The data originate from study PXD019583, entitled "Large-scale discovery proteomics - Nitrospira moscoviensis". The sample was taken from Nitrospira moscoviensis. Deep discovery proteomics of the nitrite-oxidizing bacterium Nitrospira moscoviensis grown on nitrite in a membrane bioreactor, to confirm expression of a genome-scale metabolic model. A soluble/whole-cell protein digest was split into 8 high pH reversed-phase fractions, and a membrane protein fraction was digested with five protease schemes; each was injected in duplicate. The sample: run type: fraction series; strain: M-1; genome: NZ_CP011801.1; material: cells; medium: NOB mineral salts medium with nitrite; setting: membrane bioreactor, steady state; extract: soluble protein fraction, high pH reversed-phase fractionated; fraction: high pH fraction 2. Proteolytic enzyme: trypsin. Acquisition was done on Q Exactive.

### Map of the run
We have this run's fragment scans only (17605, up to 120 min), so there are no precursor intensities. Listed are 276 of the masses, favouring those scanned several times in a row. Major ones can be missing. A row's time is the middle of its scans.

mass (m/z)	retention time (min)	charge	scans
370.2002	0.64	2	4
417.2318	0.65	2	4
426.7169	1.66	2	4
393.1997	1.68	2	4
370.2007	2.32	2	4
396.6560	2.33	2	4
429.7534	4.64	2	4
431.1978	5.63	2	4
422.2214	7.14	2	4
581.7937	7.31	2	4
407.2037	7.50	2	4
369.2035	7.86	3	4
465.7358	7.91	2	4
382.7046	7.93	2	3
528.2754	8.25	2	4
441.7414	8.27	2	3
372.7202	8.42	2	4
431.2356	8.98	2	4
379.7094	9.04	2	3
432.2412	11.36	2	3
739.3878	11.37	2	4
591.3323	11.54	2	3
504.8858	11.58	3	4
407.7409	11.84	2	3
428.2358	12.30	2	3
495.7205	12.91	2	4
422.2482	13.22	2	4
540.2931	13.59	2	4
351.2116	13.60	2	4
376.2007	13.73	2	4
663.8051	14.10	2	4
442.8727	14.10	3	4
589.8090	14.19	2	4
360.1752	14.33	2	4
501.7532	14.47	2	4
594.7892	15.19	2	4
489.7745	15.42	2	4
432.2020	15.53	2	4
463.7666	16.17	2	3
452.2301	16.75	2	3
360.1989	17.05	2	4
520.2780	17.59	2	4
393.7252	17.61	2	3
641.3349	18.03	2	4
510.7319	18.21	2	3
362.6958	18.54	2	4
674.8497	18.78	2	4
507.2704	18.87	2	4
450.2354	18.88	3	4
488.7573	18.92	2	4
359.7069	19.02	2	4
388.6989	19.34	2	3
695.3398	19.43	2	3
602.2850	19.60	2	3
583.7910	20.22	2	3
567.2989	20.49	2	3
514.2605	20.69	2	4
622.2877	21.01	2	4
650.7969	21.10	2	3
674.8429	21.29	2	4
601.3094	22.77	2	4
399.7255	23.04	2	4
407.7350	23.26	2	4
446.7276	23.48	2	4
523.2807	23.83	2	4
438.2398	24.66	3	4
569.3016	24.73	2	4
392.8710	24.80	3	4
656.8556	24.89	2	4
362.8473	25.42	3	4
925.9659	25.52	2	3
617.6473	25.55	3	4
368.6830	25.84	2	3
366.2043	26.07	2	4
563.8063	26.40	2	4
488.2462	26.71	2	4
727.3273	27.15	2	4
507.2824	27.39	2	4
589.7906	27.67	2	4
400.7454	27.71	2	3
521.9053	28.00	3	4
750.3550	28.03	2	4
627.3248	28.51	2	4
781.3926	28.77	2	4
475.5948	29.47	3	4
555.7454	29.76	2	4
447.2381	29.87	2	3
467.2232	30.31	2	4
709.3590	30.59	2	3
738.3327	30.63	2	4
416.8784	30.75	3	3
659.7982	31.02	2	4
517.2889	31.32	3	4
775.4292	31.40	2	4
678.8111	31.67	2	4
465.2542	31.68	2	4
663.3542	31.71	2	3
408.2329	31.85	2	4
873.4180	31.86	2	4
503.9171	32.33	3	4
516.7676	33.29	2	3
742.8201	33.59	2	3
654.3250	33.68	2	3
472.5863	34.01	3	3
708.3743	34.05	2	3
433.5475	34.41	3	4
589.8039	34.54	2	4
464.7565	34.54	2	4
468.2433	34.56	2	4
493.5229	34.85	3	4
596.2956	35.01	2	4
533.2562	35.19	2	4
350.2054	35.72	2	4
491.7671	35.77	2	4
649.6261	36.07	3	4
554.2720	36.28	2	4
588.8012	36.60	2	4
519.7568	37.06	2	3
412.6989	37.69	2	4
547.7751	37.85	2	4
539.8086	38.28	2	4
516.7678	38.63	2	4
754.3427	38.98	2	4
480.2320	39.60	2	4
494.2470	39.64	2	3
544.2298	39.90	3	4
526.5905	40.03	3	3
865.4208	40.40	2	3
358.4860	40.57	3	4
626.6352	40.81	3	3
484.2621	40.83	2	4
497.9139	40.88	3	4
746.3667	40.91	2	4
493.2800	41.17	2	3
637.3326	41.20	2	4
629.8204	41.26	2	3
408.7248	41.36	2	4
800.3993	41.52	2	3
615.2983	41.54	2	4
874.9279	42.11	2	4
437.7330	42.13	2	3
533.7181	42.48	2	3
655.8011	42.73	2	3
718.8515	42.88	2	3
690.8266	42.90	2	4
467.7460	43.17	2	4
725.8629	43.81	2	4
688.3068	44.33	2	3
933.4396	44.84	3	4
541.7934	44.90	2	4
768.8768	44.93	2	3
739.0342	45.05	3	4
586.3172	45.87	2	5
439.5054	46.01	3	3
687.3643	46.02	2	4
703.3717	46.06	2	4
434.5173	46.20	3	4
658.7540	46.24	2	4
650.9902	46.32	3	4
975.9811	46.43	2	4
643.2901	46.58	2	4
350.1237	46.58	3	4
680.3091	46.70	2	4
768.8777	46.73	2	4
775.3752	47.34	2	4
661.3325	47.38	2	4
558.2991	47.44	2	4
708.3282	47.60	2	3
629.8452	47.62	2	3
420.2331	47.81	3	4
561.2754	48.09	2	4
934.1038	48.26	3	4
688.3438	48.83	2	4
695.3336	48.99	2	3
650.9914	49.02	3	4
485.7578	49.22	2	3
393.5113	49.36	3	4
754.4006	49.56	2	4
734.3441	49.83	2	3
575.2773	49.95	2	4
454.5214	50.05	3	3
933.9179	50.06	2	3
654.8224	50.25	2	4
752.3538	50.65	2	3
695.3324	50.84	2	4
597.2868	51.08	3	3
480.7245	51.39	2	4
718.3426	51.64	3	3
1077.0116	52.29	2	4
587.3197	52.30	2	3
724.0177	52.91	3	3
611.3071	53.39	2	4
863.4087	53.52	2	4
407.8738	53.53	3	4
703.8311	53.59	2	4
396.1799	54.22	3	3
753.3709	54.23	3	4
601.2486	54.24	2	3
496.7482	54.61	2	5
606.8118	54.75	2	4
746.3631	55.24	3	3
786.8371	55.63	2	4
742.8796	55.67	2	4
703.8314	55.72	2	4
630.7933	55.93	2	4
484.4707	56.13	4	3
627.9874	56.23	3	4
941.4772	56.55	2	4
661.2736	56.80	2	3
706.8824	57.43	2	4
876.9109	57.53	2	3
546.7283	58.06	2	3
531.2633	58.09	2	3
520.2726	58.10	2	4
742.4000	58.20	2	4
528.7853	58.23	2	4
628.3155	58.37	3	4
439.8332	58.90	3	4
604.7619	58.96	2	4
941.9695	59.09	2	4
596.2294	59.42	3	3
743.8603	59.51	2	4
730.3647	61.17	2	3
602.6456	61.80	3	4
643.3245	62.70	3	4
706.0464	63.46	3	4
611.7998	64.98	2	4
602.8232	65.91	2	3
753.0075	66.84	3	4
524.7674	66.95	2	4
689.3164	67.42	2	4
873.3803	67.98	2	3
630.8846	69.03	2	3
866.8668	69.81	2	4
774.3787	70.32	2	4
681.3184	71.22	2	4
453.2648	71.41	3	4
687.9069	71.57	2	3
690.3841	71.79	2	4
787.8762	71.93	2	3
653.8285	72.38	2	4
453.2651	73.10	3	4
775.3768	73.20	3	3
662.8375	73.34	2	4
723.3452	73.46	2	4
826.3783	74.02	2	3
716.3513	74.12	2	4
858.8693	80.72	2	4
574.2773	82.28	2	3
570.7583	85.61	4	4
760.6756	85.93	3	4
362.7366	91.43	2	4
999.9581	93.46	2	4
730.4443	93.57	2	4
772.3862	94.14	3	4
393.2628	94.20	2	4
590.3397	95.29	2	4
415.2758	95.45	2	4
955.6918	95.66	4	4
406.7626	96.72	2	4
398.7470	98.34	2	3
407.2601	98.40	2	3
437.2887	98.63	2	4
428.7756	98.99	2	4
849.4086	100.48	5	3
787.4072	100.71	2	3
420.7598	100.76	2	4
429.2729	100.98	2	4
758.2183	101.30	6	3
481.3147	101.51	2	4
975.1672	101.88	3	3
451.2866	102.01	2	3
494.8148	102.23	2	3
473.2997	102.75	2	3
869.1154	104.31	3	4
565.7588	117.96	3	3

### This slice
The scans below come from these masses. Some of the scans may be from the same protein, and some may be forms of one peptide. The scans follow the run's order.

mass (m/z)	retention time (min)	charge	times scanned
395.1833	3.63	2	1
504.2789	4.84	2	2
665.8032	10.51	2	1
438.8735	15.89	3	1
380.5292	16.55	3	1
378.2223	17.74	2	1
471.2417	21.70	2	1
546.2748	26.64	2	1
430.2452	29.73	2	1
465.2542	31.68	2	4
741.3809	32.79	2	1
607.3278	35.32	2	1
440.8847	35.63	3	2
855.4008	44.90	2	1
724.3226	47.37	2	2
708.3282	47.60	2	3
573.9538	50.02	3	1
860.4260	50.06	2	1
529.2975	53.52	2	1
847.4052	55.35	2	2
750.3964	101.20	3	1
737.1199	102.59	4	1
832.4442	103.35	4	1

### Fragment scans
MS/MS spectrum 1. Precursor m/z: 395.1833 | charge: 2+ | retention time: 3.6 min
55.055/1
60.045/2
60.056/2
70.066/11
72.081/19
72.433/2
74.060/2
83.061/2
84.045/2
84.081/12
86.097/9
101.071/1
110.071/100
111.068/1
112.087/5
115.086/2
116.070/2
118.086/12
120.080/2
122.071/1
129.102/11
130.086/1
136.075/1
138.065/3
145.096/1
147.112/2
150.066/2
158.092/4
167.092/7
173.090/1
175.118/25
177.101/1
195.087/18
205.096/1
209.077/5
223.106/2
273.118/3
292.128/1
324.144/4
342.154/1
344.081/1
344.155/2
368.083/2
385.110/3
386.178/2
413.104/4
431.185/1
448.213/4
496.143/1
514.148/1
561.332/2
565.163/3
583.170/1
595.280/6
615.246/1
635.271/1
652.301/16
First choice: HGFSADR - high
Protein: Acyl-[acyl-carrier-protein]--UDP-N-acetylglucosamine O-acyltransferase (lpxA, A0A0K2GG54)
Explained peaks: imm. S at 60.045, imm. H at 110.071, imm. R-NH3 at 112.087, imm. F at 120.080, y1-NH3+ at 158.092, a2+ at 167.092, y1+ at 175.118, int. GF-CO at 177.101, b2+ at 195.087, int. GF at 205.096, y2-NH3+ at 273.118, int. GFS at 292.128, b3-H2O+ at 324.144, b3+ at 342.154, y3-NH3+ at 344.155, prec-H2O++ at 386.178, y4-NH3+ at 431.185, y4+ at 448.213, y5+ at 595.280, b6+ at 615.246, y6-NH3+ at 635.271, y6+ at 652.301

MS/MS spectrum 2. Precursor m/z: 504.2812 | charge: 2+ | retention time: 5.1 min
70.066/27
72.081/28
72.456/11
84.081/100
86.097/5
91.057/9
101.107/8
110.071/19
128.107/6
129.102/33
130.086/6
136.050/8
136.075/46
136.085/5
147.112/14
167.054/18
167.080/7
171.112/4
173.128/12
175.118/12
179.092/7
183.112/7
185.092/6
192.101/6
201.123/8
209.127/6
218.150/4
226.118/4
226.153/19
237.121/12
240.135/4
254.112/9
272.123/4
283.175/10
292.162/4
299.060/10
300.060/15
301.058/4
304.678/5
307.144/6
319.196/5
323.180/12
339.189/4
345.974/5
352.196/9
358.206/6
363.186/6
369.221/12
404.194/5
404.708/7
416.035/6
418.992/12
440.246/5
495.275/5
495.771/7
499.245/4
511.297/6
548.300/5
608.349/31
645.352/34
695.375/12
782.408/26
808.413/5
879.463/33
First choice: KPSSPAAPPR - high
Protein: Lon protease (lon, A0A0K2GGH6)
Explained peaks: imm. P at 70.066, imm. K-NH3 at 84.081, a1+ at 101.107, y1+ at 175.118, b2-NH3+ at 209.127, b2+ at 226.153, b5-H2O++ at 240.135, int. PSS-H2O at 254.112, int. PSS at 272.123, y6++ at 304.678, y7-H2O++ at 339.189, y3-NH3+ at 352.196, y3+ at 369.221, prec-H2O++ at 495.275, prec-NH3++ at 495.771, y5+ at 511.297, y6+ at 608.349, y7+ at 695.375, y8+ at 782.408, y9+ at 879.463
Apparently also in the isolation window: VTYPGKSEK, charge 2, m/z 504.77; its peaks: y1+ at 147.112, b2+ at 201.123, y3+ at 363.186, y5+ at 548.300, y6+ at 645.352, y7+ at 808.413

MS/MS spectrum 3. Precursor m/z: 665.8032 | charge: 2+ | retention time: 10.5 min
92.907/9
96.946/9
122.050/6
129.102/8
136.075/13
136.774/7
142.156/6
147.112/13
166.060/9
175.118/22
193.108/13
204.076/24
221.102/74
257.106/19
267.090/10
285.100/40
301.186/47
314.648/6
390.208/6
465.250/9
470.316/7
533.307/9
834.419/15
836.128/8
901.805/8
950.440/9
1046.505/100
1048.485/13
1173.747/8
First choice: M[Oxidation]HPDTAESATVR - fairly high
Protein: Lon protease (lon, A0A0K2GGH6)
Explained peaks: y1+ at 175.118, b2-CH4SO+ at 221.102, a2+ at 257.106, b2-H2O+ at 267.090, b2+ at 285.100, y5+ at 533.307, y10+ at 1046.505

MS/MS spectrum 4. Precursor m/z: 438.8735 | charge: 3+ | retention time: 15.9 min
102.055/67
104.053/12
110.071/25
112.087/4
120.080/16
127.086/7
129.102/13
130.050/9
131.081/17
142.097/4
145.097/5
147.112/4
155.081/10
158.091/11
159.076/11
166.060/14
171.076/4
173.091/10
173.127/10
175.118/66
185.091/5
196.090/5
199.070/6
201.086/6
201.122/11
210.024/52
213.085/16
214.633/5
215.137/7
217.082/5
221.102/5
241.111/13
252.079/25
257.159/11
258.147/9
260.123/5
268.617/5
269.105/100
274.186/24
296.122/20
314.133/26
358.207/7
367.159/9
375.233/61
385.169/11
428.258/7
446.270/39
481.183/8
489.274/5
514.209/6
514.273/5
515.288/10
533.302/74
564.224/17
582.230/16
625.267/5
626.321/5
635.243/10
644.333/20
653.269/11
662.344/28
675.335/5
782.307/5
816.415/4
Relative to scan 3, this peptide measures about 15.99 Da lighter. The peaks in common include that scan's y1+ and y5+. Moved by the same mass: scan 3's b2+ to 269.105.
First choice: MHPDTAESATVR - high
Protein: Lon protease (lon, A0A0K2GGH6)
Explained peaks: imm. E at 102.055, imm. M at 104.053, imm. H at 110.071, imm. R-NH3 at 112.087, int. SA-CO at 131.081, int. TA-CO at 145.097, int. TA-H2O at 155.081, y1-NH3+ at 158.091, int. SA at 159.076, int. TA at 173.091, int. TV-CO at 173.127, y1+ at 175.118, int. PD-CO at 185.091, int. DT-H2O at 199.070, int. AE at 201.086, int. TV at 201.122, int. PD at 213.085, y4-H2O++ at 214.633, int. DT at 217.082, a2+ at 241.111, y2-NH3+ at 257.159, y5-H2O++ at 258.147, int. SAT at 260.123, b2+ at 269.105, y2+ at 274.186, int. PDT-H2O at 296.122, int. PDT at 314.133, y3-NH3+ at 358.207, y3+ at 375.233, int. PDTA at 385.169, y4-H2O+ at 428.258, y4+ at 446.270, b4+ at 481.183, int. PDTAE at 514.209, y5-H2O+ at 515.288, y5+ at 533.302, b5-H2O+ at 564.224, b5+ at 582.230, y6-H2O+ at 644.333, b6+ at 653.269, y6+ at 662.344, b7+ at 782.307, y8-H2O+ at 816.415

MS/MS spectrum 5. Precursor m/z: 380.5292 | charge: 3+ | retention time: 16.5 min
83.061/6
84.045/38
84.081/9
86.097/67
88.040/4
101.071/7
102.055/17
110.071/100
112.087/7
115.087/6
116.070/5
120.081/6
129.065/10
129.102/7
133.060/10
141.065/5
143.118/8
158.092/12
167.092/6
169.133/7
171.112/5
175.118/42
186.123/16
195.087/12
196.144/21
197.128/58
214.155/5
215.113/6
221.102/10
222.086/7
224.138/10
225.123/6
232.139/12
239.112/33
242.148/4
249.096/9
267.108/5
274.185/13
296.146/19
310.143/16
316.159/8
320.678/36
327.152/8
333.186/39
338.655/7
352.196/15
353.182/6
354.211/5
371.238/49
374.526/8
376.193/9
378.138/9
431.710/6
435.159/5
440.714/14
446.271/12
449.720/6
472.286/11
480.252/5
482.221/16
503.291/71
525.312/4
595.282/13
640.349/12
First choice: QLEEHGITGR - high
Protein: Lon protease (lon, A0A0K2GGH6)
Explained peaks: imm. E-H2O at 84.045, imm. L/I at 86.097, a1+ at 101.071, imm. E at 102.055, imm. H at 110.071, imm. R-NH3 at 112.087, int. GI-CO at 143.118, y1-NH3+ at 158.092, int. HG-CO at 167.092, int. GI at 171.112, y1+ at 175.118, int. HG at 195.087, a2+ at 214.155, y2-NH3+ at 215.113, b2-H2O+ at 224.138, b2-NH3+ at 225.123, y2+ at 232.139, b2+ at 242.148, int. EH-H2O at 249.096, int. EH at 267.108, b5-H2O++ at 310.143, y3-NH3+ at 316.159, y6++ at 320.678, y3+ at 333.186, b6-H2O++ at 338.655, b3-H2O+ at 353.182, prec-H2O+++ at 374.526, y7-H2O++ at 376.193, y8-H2O++ at 440.714, y4+ at 446.271, y8++ at 449.720, b4-H2O+ at 482.221, y5+ at 503.291, y6+ at 640.349
Apparently also in the isolation window: THLQDATPVR, charge 3, m/z 379.87; its peaks: b2+ at 239.112, y2+ at 274.185, b3+ at 352.196, y3+ at 371.238, y4+ at 472.286, b4+ at 480.252, b5+ at 595.282

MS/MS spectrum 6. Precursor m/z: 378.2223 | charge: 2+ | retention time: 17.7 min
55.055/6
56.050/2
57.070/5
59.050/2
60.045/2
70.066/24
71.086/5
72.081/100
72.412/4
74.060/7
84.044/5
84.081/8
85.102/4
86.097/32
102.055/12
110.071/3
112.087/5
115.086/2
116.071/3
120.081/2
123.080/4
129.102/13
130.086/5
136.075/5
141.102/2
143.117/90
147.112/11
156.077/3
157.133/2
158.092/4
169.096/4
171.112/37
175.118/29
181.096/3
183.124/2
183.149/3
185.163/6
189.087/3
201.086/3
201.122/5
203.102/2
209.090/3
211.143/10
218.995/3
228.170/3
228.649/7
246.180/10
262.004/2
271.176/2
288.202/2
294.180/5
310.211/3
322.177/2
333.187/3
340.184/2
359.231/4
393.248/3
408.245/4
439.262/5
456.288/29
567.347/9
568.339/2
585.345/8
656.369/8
First choice: VAEPAIR - fairly high
Protein: Lon protease (lon, A0A0K2GGH6)
Explained peaks: imm. P at 70.066, imm. V at 72.081, imm. E-H2O at 84.044, imm. L/I at 86.097, imm. E at 102.055, imm. R-NH3 at 112.087, int. PA-CO at 141.102, a2+ at 143.117, y1-NH3+ at 158.092, int. PA at 169.096, b2+ at 171.112, y1+ at 175.118, int. AE at 201.086, y4++ at 228.649, y2-NH3+ at 271.176, y2+ at 288.202, y4-NH3+ at 439.262, y4+ at 456.288, y6+ at 656.369

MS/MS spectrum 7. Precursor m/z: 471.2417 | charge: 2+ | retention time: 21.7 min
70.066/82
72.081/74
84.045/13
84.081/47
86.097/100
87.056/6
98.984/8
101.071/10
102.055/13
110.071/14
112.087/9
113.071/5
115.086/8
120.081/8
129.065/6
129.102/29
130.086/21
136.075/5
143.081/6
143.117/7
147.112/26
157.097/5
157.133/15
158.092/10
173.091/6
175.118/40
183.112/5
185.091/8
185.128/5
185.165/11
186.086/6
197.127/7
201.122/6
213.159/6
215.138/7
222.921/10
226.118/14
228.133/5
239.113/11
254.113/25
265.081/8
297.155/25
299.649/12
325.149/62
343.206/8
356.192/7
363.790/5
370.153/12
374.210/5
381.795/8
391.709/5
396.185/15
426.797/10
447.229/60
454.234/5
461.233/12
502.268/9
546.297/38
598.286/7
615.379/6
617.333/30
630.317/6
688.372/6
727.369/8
First choice: [Gln->pyro-Glu]-QAAAAVGQSR - high
Protein: Glutamate 5-kinase (proB, A0A0K2G8X7)
Explained peaks: imm. V at 72.081, a1+ at 84.045, imm. Q at 101.071, imm. R-NH3 at 112.087, y1-NH3+ at 158.092, y1+ at 175.118, a3+ at 226.118, int. AVG at 228.133, b3+ at 254.113, a4+ at 297.155, b4+ at 325.149, int. AVGQ at 356.192, b5+ at 396.185, y4+ at 447.229, y5+ at 546.297, y6+ at 617.333, y7+ at 688.372

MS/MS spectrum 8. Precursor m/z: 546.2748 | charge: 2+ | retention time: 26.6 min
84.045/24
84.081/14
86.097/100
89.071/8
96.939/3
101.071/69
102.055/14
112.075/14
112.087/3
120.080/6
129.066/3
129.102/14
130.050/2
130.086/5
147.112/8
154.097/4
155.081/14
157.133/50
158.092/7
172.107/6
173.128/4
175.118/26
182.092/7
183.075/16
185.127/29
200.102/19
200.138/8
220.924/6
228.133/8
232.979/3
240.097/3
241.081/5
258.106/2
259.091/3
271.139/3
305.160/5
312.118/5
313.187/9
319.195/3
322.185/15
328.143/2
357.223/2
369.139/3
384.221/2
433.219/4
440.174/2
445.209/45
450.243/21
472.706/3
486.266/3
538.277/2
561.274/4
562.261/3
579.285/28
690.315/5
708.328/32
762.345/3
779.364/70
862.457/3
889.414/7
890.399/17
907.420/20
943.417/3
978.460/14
First choice: LAQAEEQFR - high
Protein: Putative Type IV pilus biogenesis/stability protein PilW (NITMOv2_3688, A0A0K2GGJ3)
Explained peaks: imm. E-H2O at 84.045, imm. L/I at 86.097, imm. Q at 101.071, imm. E at 102.055, imm. R-NH3 at 112.087, imm. F at 120.080, a2+ at 157.133, y1-NH3+ at 158.092, int. AQ-CO at 172.107, y1+ at 175.118, b2+ at 185.127, int. AQ at 200.102, int. EQ-H2O at 240.097, int. EE-H2O at 241.081, int. EQ at 258.106, int. EE at 259.091, int. AQA at 271.139, y2-NH3+ at 305.160, b3+ at 313.187, y2+ at 322.185, b4+ at 384.221, y3-NH3+ at 433.219, y7-H2O++ at 445.209, y3+ at 450.243, y4-H2O+ at 561.274, y4-NH3+ at 562.261, y4+ at 579.285, y5-H2O+ at 690.315, y5+ at 708.328, y6+ at 779.364, y7-H2O+ at 889.414, y7-NH3+ at 890.399, y7+ at 907.420, y8+ at 978.460

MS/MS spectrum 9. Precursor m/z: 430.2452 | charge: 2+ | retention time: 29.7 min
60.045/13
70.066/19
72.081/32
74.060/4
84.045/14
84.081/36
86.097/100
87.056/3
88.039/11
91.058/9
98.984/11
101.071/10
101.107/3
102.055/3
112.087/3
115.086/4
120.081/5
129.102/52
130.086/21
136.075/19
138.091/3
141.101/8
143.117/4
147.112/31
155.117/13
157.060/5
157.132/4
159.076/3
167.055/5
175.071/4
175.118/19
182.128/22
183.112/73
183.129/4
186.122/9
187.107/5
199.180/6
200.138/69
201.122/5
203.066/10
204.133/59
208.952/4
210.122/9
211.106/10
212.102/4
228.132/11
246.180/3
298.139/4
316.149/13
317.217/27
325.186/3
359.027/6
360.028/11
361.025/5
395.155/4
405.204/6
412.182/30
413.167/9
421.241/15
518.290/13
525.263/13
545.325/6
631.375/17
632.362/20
First choice: QVSDILGK - high
Protein: Lon protease (lon, A0A0K2GGH6)
Explained peaks: imm. S at 60.045, imm. V at 72.081, imm. Q-NH3 at 84.045, imm. K-NH3 at 84.081, imm. L/I at 86.097, imm. D at 88.039, a1+ at 101.071, imm. K at 101.107, y1-H2O+ at 129.102, y1-NH3+ at 130.086, y1+ at 147.112, int. SD-CO at 175.071, y2-H2O+ at 186.122, y2-NH3+ at 187.107, a2+ at 200.138, int. SD at 203.066, y2+ at 204.133, b2-H2O+ at 210.122, b2-NH3+ at 211.106, b2+ at 228.132, b3-NH3+ at 298.139, int. SDI at 316.149, y3+ at 317.217, b4-H2O+ at 412.182, b4-NH3+ at 413.167, prec-H2O++ at 421.241, b5-H2O+ at 525.263, y5+ at 545.325, y6+ at 632.362

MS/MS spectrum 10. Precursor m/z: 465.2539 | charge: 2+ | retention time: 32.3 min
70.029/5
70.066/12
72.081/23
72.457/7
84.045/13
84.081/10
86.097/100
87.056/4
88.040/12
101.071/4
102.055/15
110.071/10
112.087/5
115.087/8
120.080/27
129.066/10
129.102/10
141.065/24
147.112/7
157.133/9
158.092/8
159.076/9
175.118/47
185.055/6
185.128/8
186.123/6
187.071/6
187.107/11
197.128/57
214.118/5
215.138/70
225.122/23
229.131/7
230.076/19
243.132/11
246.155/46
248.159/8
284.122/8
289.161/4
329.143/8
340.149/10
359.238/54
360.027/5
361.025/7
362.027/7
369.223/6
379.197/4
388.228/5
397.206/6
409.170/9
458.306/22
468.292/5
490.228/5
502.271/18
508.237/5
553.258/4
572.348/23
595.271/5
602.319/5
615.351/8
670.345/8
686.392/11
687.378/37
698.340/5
First choice: ELDNVIAR - high
Protein: Transcriptional regulatory protein ZraR (zraR, A0A0K2GGP2)
Explained peaks: imm. V at 72.081, imm. E-H2O at 84.045, imm. L/I at 86.097, imm. N at 87.056, imm. D at 88.040, a1+ at 102.055, imm. R-NH3 at 112.087, int. IA-CO at 157.133, y1-NH3+ at 158.092, y1+ at 175.118, int. IA at 185.128, int. NV-CO at 186.123, int. NV at 214.118, a2+ at 215.138, b2-H2O+ at 225.122, y2-NH3+ at 229.131, int. DN at 230.076, b2+ at 243.132, y2+ at 246.155, int. DNV at 329.143, b3-H2O+ at 340.149, y3+ at 359.238, y4+ at 458.306, b5-H2O+ at 553.258, y5+ at 572.348, y6-NH3+ at 670.345, y6+ at 687.378
Apparently also in the isolation window: ELALNVNR, charge 2, m/z 464.76; its peaks: y2+ at 289.161, y3+ at 388.228, y4+ at 502.271, y5+ at 615.351, y6+ at 686.392

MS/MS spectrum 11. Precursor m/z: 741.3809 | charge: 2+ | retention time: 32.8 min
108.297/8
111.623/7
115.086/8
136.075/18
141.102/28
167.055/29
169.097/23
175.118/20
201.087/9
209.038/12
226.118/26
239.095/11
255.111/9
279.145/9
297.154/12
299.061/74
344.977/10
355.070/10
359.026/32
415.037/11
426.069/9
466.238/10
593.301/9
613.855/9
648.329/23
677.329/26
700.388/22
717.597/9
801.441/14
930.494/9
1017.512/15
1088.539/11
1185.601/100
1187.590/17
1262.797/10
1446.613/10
First choice: APQPASETPTEVVR - high
Protein: Putative Toluene tolerance-type auxiliary component of ABC-type transport system (NITMOv2_3929, A0A0K2GHH4)
Explained peaks: a2+ at 141.102, b2+ at 169.097, y1+ at 175.118, int. PQ at 226.118, b3-H2O+ at 279.145, b3+ at 297.154, y11++ at 593.301, y12-H2O++ at 648.329, y6+ at 700.388, y7+ at 801.441, y8+ at 930.494, y9+ at 1017.512, y10+ at 1088.539, y11+ at 1185.601

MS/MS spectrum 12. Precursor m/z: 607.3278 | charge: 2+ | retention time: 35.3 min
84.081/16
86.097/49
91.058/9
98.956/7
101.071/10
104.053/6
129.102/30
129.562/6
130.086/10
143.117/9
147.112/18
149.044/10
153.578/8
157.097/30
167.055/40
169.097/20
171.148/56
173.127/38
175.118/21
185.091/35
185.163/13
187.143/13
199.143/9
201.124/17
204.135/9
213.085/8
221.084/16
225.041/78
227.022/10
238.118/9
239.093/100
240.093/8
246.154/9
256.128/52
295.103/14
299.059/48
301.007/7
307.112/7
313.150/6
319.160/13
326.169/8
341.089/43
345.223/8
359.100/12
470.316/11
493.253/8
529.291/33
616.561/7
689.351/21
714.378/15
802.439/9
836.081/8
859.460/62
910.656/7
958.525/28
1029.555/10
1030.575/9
First choice: SPAVGITQDVAR - high
Protein: Ferrochelatase (hemH, A0A0K2GAC0)
Explained peaks: imm. L/I at 86.097, imm. Q at 101.071, a2+ at 157.097, y1+ at 175.118, b2+ at 185.091, b3-H2O+ at 238.118, y2+ at 246.154, b3+ at 256.128, y3+ at 345.223, y6+ at 689.351, y7+ at 802.439, y8+ at 859.460, y9+ at 958.525, y10+ at 1029.555

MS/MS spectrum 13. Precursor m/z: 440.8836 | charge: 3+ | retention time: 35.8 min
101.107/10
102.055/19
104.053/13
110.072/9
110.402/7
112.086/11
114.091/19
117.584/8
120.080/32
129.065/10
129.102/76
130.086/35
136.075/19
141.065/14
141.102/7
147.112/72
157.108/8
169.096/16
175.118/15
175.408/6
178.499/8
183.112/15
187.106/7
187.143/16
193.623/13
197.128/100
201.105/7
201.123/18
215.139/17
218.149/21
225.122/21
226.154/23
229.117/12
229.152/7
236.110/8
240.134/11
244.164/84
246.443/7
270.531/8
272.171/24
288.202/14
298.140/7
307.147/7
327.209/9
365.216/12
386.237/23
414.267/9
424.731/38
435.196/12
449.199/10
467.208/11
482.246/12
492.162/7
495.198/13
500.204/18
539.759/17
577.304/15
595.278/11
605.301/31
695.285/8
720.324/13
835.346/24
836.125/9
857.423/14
First choice: ELDDYRDVAPK - high
Protein: Trehalose synthase (treT, A0A0K2GH21)
Explained peaks: imm. K at 101.107, a1+ at 102.055, imm. R-NH3 at 112.086, y1-H2O+ at 129.102, y1-NH3+ at 130.086, imm. Y at 136.075, y1+ at 147.112, a2+ at 215.139, b2-H2O+ at 225.122, y2-H2O+ at 226.154, y2+ at 244.164, y4+ at 414.267, y7++ at 424.731, int. DYR at 435.196, y8++ at 482.246, y9++ at 539.759

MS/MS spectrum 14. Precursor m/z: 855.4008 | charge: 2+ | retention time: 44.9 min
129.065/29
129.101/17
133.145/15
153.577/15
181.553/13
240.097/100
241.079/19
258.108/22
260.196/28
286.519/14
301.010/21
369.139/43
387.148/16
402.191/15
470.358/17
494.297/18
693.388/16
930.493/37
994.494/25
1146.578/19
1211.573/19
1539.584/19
First choice: EQELSEPM[Oxidation]QQAYLK - fairly high
Protein: Trehalose synthase (treT, A0A0K2GH21)
Explained peaks: y1-H2O+ at 129.101, b2-H2O+ at 240.097, b2-NH3+ at 241.079, b2+ at 258.108, y2+ at 260.196, b3-H2O+ at 369.139, b3+ at 387.148, y4+ at 494.297, y8+ at 994.494, y10-CH4SO+ at 1146.578

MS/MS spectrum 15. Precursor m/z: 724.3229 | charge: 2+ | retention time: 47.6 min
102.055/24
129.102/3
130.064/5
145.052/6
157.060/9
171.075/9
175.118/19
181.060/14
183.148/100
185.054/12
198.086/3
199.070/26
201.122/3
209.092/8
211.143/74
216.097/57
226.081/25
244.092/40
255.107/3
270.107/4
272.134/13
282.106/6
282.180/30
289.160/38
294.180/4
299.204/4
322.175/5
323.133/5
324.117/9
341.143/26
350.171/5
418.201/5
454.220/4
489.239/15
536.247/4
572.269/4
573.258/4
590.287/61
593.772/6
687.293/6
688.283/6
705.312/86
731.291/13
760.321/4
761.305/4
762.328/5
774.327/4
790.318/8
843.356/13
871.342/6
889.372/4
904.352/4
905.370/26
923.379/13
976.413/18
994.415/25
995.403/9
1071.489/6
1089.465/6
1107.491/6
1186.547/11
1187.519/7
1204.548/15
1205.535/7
First choice: NEPLAW[Dioxidation]DTAENR - fairly high
Protein: Lipoprotein (NITMOv2_3178, A0A0K2GG27)
Explained peaks: imm. E at 102.055, y1+ at 175.118, int. PL-CO at 183.148, int. PL at 211.143, a2+ at 216.097, b2-H2O+ at 226.081, b2+ at 244.092, y2-NH3+ at 272.134, int. PLA at 282.180, y2+ at 289.160, b3-H2O+ at 323.133, b3-NH3+ at 324.117, b3+ at 341.143, y3+ at 418.201, y4+ at 489.239, y5-H2O+ at 572.269, y5-NH3+ at 573.258, y5+ at 590.287, y10-H2O++ at 593.772, y6-NH3+ at 688.283, y6+ at 705.312, y7-H2O+ at 905.370, y7+ at 923.379, y8-H2O+ at 976.413, y8+ at 994.415, y9+ at 1107.491, y10-H2O+ at 1186.547, y10-NH3+ at 1187.519, y10+ at 1204.548

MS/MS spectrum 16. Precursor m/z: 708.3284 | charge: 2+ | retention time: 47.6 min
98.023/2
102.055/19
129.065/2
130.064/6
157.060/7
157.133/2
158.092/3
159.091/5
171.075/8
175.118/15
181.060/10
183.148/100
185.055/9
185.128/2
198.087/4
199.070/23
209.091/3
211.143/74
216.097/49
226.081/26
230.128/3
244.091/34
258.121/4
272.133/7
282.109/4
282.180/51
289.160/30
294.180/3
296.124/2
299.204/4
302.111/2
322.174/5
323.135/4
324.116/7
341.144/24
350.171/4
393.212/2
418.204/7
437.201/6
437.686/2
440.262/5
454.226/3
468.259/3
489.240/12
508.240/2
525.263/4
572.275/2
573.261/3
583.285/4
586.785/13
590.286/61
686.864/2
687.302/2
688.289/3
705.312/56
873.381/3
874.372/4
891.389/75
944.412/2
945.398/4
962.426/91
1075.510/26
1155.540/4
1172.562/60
Relative to scan 15, this peptide measures about 31.99 Da lighter. Recurring here: that scan's b2+, b3+, y1+, y2+, y3+, y4+, y5+ and y6+. Shifted by that mass: scan 15's y7+ to 891.389, y8+ to 962.426, y9+ to 1075.510, y10+ to 1172.562.
First choice: NEPLAWDTAENR - high
Protein: Lipoprotein (NITMOv2_3178, A0A0K2GG27)
Explained peaks: imm. E at 102.055, int. LA-CO at 157.133, y1-NH3+ at 158.092, imm. W at 159.091, y1+ at 175.118, int. PL-CO at 183.148, int. LA at 185.128, int. PL at 211.143, a2+ at 216.097, b2-H2O+ at 226.081, int. AW-CO at 230.128, b2+ at 244.091, int. AW at 258.121, y2-NH3+ at 272.133, int. PLA at 282.180, y2+ at 289.160, int. WD at 302.111, b3-H2O+ at 323.135, b3-NH3+ at 324.116, b3+ at 341.144, y3+ at 418.204, b4-NH3+ at 437.201, y7-NH3++ at 437.686, b4+ at 454.226, int. PLAW at 468.259, y4+ at 489.240, b5-NH3+ at 508.240, b5+ at 525.263, y5-H2O+ at 572.275, y5-NH3+ at 573.261, int. PLAWD at 583.285, y10++ at 586.785, y5+ at 590.286, y6-H2O+ at 687.302, y6-NH3+ at 688.289, y6+ at 705.312, y7-H2O+ at 873.381, y7-NH3+ at 874.372, y7+ at 891.389, y8-H2O+ at 944.412, y8-NH3+ at 945.398, y8+ at 962.426, y9+ at 1075.510, y10-NH3+ at 1155.540, y10+ at 1172.562

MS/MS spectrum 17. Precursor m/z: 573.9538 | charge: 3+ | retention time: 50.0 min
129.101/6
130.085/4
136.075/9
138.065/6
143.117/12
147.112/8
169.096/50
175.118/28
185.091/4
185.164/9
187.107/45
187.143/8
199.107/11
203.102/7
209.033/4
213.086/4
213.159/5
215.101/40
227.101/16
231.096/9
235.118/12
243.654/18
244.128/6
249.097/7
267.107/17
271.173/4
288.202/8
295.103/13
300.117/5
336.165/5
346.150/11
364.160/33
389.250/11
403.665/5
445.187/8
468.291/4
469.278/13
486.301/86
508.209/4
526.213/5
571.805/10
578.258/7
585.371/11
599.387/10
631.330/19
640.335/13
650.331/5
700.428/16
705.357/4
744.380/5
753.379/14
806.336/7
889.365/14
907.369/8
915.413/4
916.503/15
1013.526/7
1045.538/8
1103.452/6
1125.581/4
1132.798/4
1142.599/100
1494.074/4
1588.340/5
First choice: VDPEHPESETLPTLR - high
Protein: NADH-quinone oxidoreductase subunit D (nuoD, A0A0K2G6W7)
Explained peaks: y1+ at 175.118, int. DP-CO at 185.091, a2+ at 187.107, int. PT at 199.107, int. ET-CO at 203.102, int. DP at 213.086, b2+ at 215.101, int. PE at 227.101, int. ET at 231.096, int. HP at 235.118, y4++ at 243.654, int. EH-H2O at 249.097, int. EH at 267.107, y2-NH3+ at 271.173, y2+ at 288.202, int. PEH-H2O at 346.150, int. PEH at 364.160, y3+ at 389.250, y4-H2O+ at 468.291, y4-NH3+ at 469.278, y4+ at 486.301, y10++ at 571.805, b5+ at 578.258, y5+ at 599.387, y11-H2O++ at 631.330, y11++ at 640.335, y6+ at 700.428, y13-H2O++ at 744.380, y13++ at 753.379, y8+ at 916.503, y9+ at 1045.538, b10-H2O+ at 1103.452, y10-NH3+ at 1125.581, y10+ at 1142.599

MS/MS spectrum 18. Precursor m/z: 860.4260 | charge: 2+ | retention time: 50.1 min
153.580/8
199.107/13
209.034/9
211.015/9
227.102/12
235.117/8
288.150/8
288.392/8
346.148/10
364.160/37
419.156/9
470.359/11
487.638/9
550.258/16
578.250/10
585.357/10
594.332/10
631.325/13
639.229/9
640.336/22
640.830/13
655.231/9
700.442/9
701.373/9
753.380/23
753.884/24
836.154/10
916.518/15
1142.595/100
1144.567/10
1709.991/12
The same neutral mass as scan 17, at another charge and at about the same time. Recurring here: that scan's b5+, y6+, y8+, y10+, y11++ and y13++.
First choice: VDPEHPESETLPTLR - fairly high
Protein: NADH-quinone oxidoreductase subunit D (nuoD, A0A0K2G6W7)
Explained peaks: int. PT at 199.107, int. PE at 227.102, int. HP at 235.117, int. PEH-H2O at 346.148, int. PEH at 364.160, a5+ at 550.258, b5+ at 578.250, y11-H2O++ at 631.325, y11++ at 640.336, y6+ at 700.442, y13++ at 753.380, y13++ isotope at 753.884, y8+ at 916.518, y10+ at 1142.595

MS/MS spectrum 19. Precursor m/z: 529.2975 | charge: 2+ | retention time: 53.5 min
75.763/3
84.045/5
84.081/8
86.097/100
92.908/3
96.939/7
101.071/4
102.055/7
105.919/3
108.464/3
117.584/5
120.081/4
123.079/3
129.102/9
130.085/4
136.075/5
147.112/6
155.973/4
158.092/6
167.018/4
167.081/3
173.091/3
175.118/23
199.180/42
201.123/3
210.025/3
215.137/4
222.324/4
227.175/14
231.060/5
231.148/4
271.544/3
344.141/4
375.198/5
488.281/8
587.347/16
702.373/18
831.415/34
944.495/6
First choice: LLEDVIAER - high
Protein: Putative Toluene tolerance-type auxiliary component of ABC-type transport system (NITMOv2_3929, A0A0K2GHH4)
Explained peaks: imm. E-H2O at 84.045, imm. L/I at 86.097, imm. E at 102.055, y1-NH3+ at 158.092, y1+ at 175.118, a2+ at 199.180, b2+ at 227.175, int. EDV at 344.141, y3+ at 375.198, y4+ at 488.281, y5+ at 587.347, y6+ at 702.373, y7+ at 831.415, y8+ at 944.495

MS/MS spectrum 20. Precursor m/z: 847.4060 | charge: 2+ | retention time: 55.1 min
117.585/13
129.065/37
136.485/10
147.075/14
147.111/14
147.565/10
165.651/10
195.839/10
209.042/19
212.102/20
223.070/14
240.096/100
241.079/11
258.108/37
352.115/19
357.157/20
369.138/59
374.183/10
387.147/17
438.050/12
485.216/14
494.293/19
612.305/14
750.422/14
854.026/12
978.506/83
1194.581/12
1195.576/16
Compared with scan 14, this peptide measures about 15.99 Da lighter. Shared peaks include scan 14's b2+, b3+ and y4+. Shifted by that mass: scan 14's y8+ to 978.506.
First choice: EQELSEPMQQAYLK - high
Protein: Trehalose synthase (treT, A0A0K2GH21)
Explained peaks: y1+ at 147.111, b2-H2O+ at 240.096, b2-NH3+ at 241.079, b2+ at 258.108, int. PMQ at 357.157, b3-H2O+ at 369.138, b3+ at 387.147, int. PMQQ at 485.216, y4+ at 494.293, y6+ at 750.422, y8+ at 978.506, y10+ at 1194.581, y10+ isotope at 1195.576

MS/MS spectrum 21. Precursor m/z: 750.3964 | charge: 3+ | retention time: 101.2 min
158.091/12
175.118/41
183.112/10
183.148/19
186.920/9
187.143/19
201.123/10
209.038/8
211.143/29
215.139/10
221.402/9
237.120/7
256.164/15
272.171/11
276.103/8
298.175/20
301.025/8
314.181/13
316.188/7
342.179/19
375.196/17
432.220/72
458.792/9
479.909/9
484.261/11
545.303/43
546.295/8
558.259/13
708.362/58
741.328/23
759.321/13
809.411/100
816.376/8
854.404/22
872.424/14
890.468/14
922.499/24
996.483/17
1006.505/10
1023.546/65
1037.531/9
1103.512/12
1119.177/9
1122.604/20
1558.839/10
First choice: AALPLMTDGGSIVTLTYLGAER - fairly high
Protein: Enoyl-[acyl-carrier-protein] reductase [NADH] (fabI, A0A0K2G6S1)
Explained peaks: y1-NH3+ at 158.091, y1+ at 175.118, int. SI-H2O at 183.112, int. LP-CO at 183.148, int. TL-CO at 187.143, int. SI at 201.123, int. LP at 211.143, int. TL at 215.139, b3+ at 256.164, y3+ at 375.196, y4+ at 432.220, y5+ at 545.303, int. PLMTD at 558.259, y6+ at 708.362, y7+ at 809.411, y8+ at 922.499, b11-H2O+ at 996.483, y9-NH3+ at 1006.505, y9+ at 1023.546, y10+ at 1122.604

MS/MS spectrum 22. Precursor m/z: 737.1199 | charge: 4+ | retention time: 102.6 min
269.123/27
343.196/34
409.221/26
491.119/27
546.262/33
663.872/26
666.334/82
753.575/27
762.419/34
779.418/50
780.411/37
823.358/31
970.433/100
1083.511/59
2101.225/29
First choice: HSIAWAIAQSVSNQGAQLLFNYQNER - fairly high
Protein: Enoyl-[acyl-carrier-protein] reductase [NADH] (fabI, A0A0K2G6S1)
Explained peaks: b4+ at 409.221, y4+ at 546.262, b6+ at 666.334, b7+ at 779.418, y6+ at 823.358, y7+ at 970.433, y8+ at 1083.511

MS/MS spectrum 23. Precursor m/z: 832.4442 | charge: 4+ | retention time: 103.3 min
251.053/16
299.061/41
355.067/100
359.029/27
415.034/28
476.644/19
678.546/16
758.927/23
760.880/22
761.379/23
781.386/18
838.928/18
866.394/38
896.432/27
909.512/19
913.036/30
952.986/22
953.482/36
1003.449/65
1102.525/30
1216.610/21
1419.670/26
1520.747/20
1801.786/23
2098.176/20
First choice: GKPVVGSVAGGLSAQIIDGVTGFLVHSEEGAAFR via the M+1 peak - low
Protein: Trehalose synthase (treT, A0A0K2GH21), if the peptide is right
Explained peaks: y14++ at 760.880, y14++ isotope at 761.379, y16++ at 838.928, y8+ at 866.394, y17++ at 896.432, b11+ at 909.512, y18++ at 952.986, y18++ isotope at 953.482, y9+ at 1003.449, y10+ at 1102.525, y14+ at 1520.747

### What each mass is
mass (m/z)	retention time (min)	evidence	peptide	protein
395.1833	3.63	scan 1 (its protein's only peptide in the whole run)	HGFSADR	lpxA (rests on one peptide)
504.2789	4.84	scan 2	KPSSPAAPPR	lon
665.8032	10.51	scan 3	M[Oxidation]HPDTAESATVR	lon
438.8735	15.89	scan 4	MHPDTAESATVR	lon
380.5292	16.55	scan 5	QLEEHGITGR	lon
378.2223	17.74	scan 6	VAEPAIR	lon
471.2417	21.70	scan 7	[Gln->pyro-Glu]-QAAAAVGQSR	proB
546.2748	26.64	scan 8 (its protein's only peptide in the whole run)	LAQAEEQFR	Putative Type IV pilus biogenesis/stability protein PilW (A0A0K2GGJ3) (rests on one peptide)
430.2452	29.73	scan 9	QVSDILGK	lon
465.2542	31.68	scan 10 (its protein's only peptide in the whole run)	ELDNVIAR	zraR (rests on one peptide)
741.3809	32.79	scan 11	APQPASETPTEVVR	Putative Toluene tolerance-type auxiliary component of ABC-type transport system (A0A0K2GHH4)
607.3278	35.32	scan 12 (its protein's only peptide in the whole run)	SPAVGITQDVAR	hemH (rests on one peptide)
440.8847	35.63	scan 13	ELDDYRDVAPK	treT
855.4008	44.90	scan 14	EQELSEPM[Oxidation]QQAYLK	treT
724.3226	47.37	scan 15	NEPLAW[Dioxidation]DTAENR	Lipoprotein (A0A0K2GG27)
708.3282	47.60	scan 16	NEPLAWDTAENR	Lipoprotein (A0A0K2GG27)
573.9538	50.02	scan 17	VDPEHPESETLPTLR	nuoD
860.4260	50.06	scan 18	VDPEHPESETLPTLR	nuoD
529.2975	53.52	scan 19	LLEDVIAER	Putative Toluene tolerance-type auxiliary component of ABC-type transport system (A0A0K2GHH4)
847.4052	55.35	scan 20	EQELSEPMQQAYLK	treT
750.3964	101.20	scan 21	AALPLMTDGGSIVTLTYLGAER	fabI
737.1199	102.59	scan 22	HSIAWAIAQSVSNQGAQLLFNYQNER	fabI
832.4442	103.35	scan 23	GKPVVGSVAGGLSAQIIDGVTGFLVHSEEGAAFR via the M+1 peak (uncertain)	treT, if the peptide is right

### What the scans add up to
- Scans 2, 3, 4, 5, 6 and 9: 5 peptides of Lon protease (lon, A0A0K2GGH6). These scans cover residues 207-214, 293-304, 523-532, 536-542 and 795-804 of its 835 residues.
- Scans 11 and 19: 2 peptides of Putative Toluene tolerance-type auxiliary component of ABC-type transport system (NITMOv2_3929, A0A0K2GHH4). These scans cover residues 12-25 and 52-60 of its 197 residues.
- Scans 13, 14 and 20: 2 peptides of Trehalose synthase (treT, A0A0K2GH21). These scans cover residues 4-14 and 88-101 of its 401 residues. Scan 23 may belong here too.
- Scans 21 and 22: 2 peptides of Enoyl-[acyl-carrier-protein] reductase [NADH] (fabI, A0A0K2G6S1). These scans cover residues 17-42 and 128-149 of its 259 residues.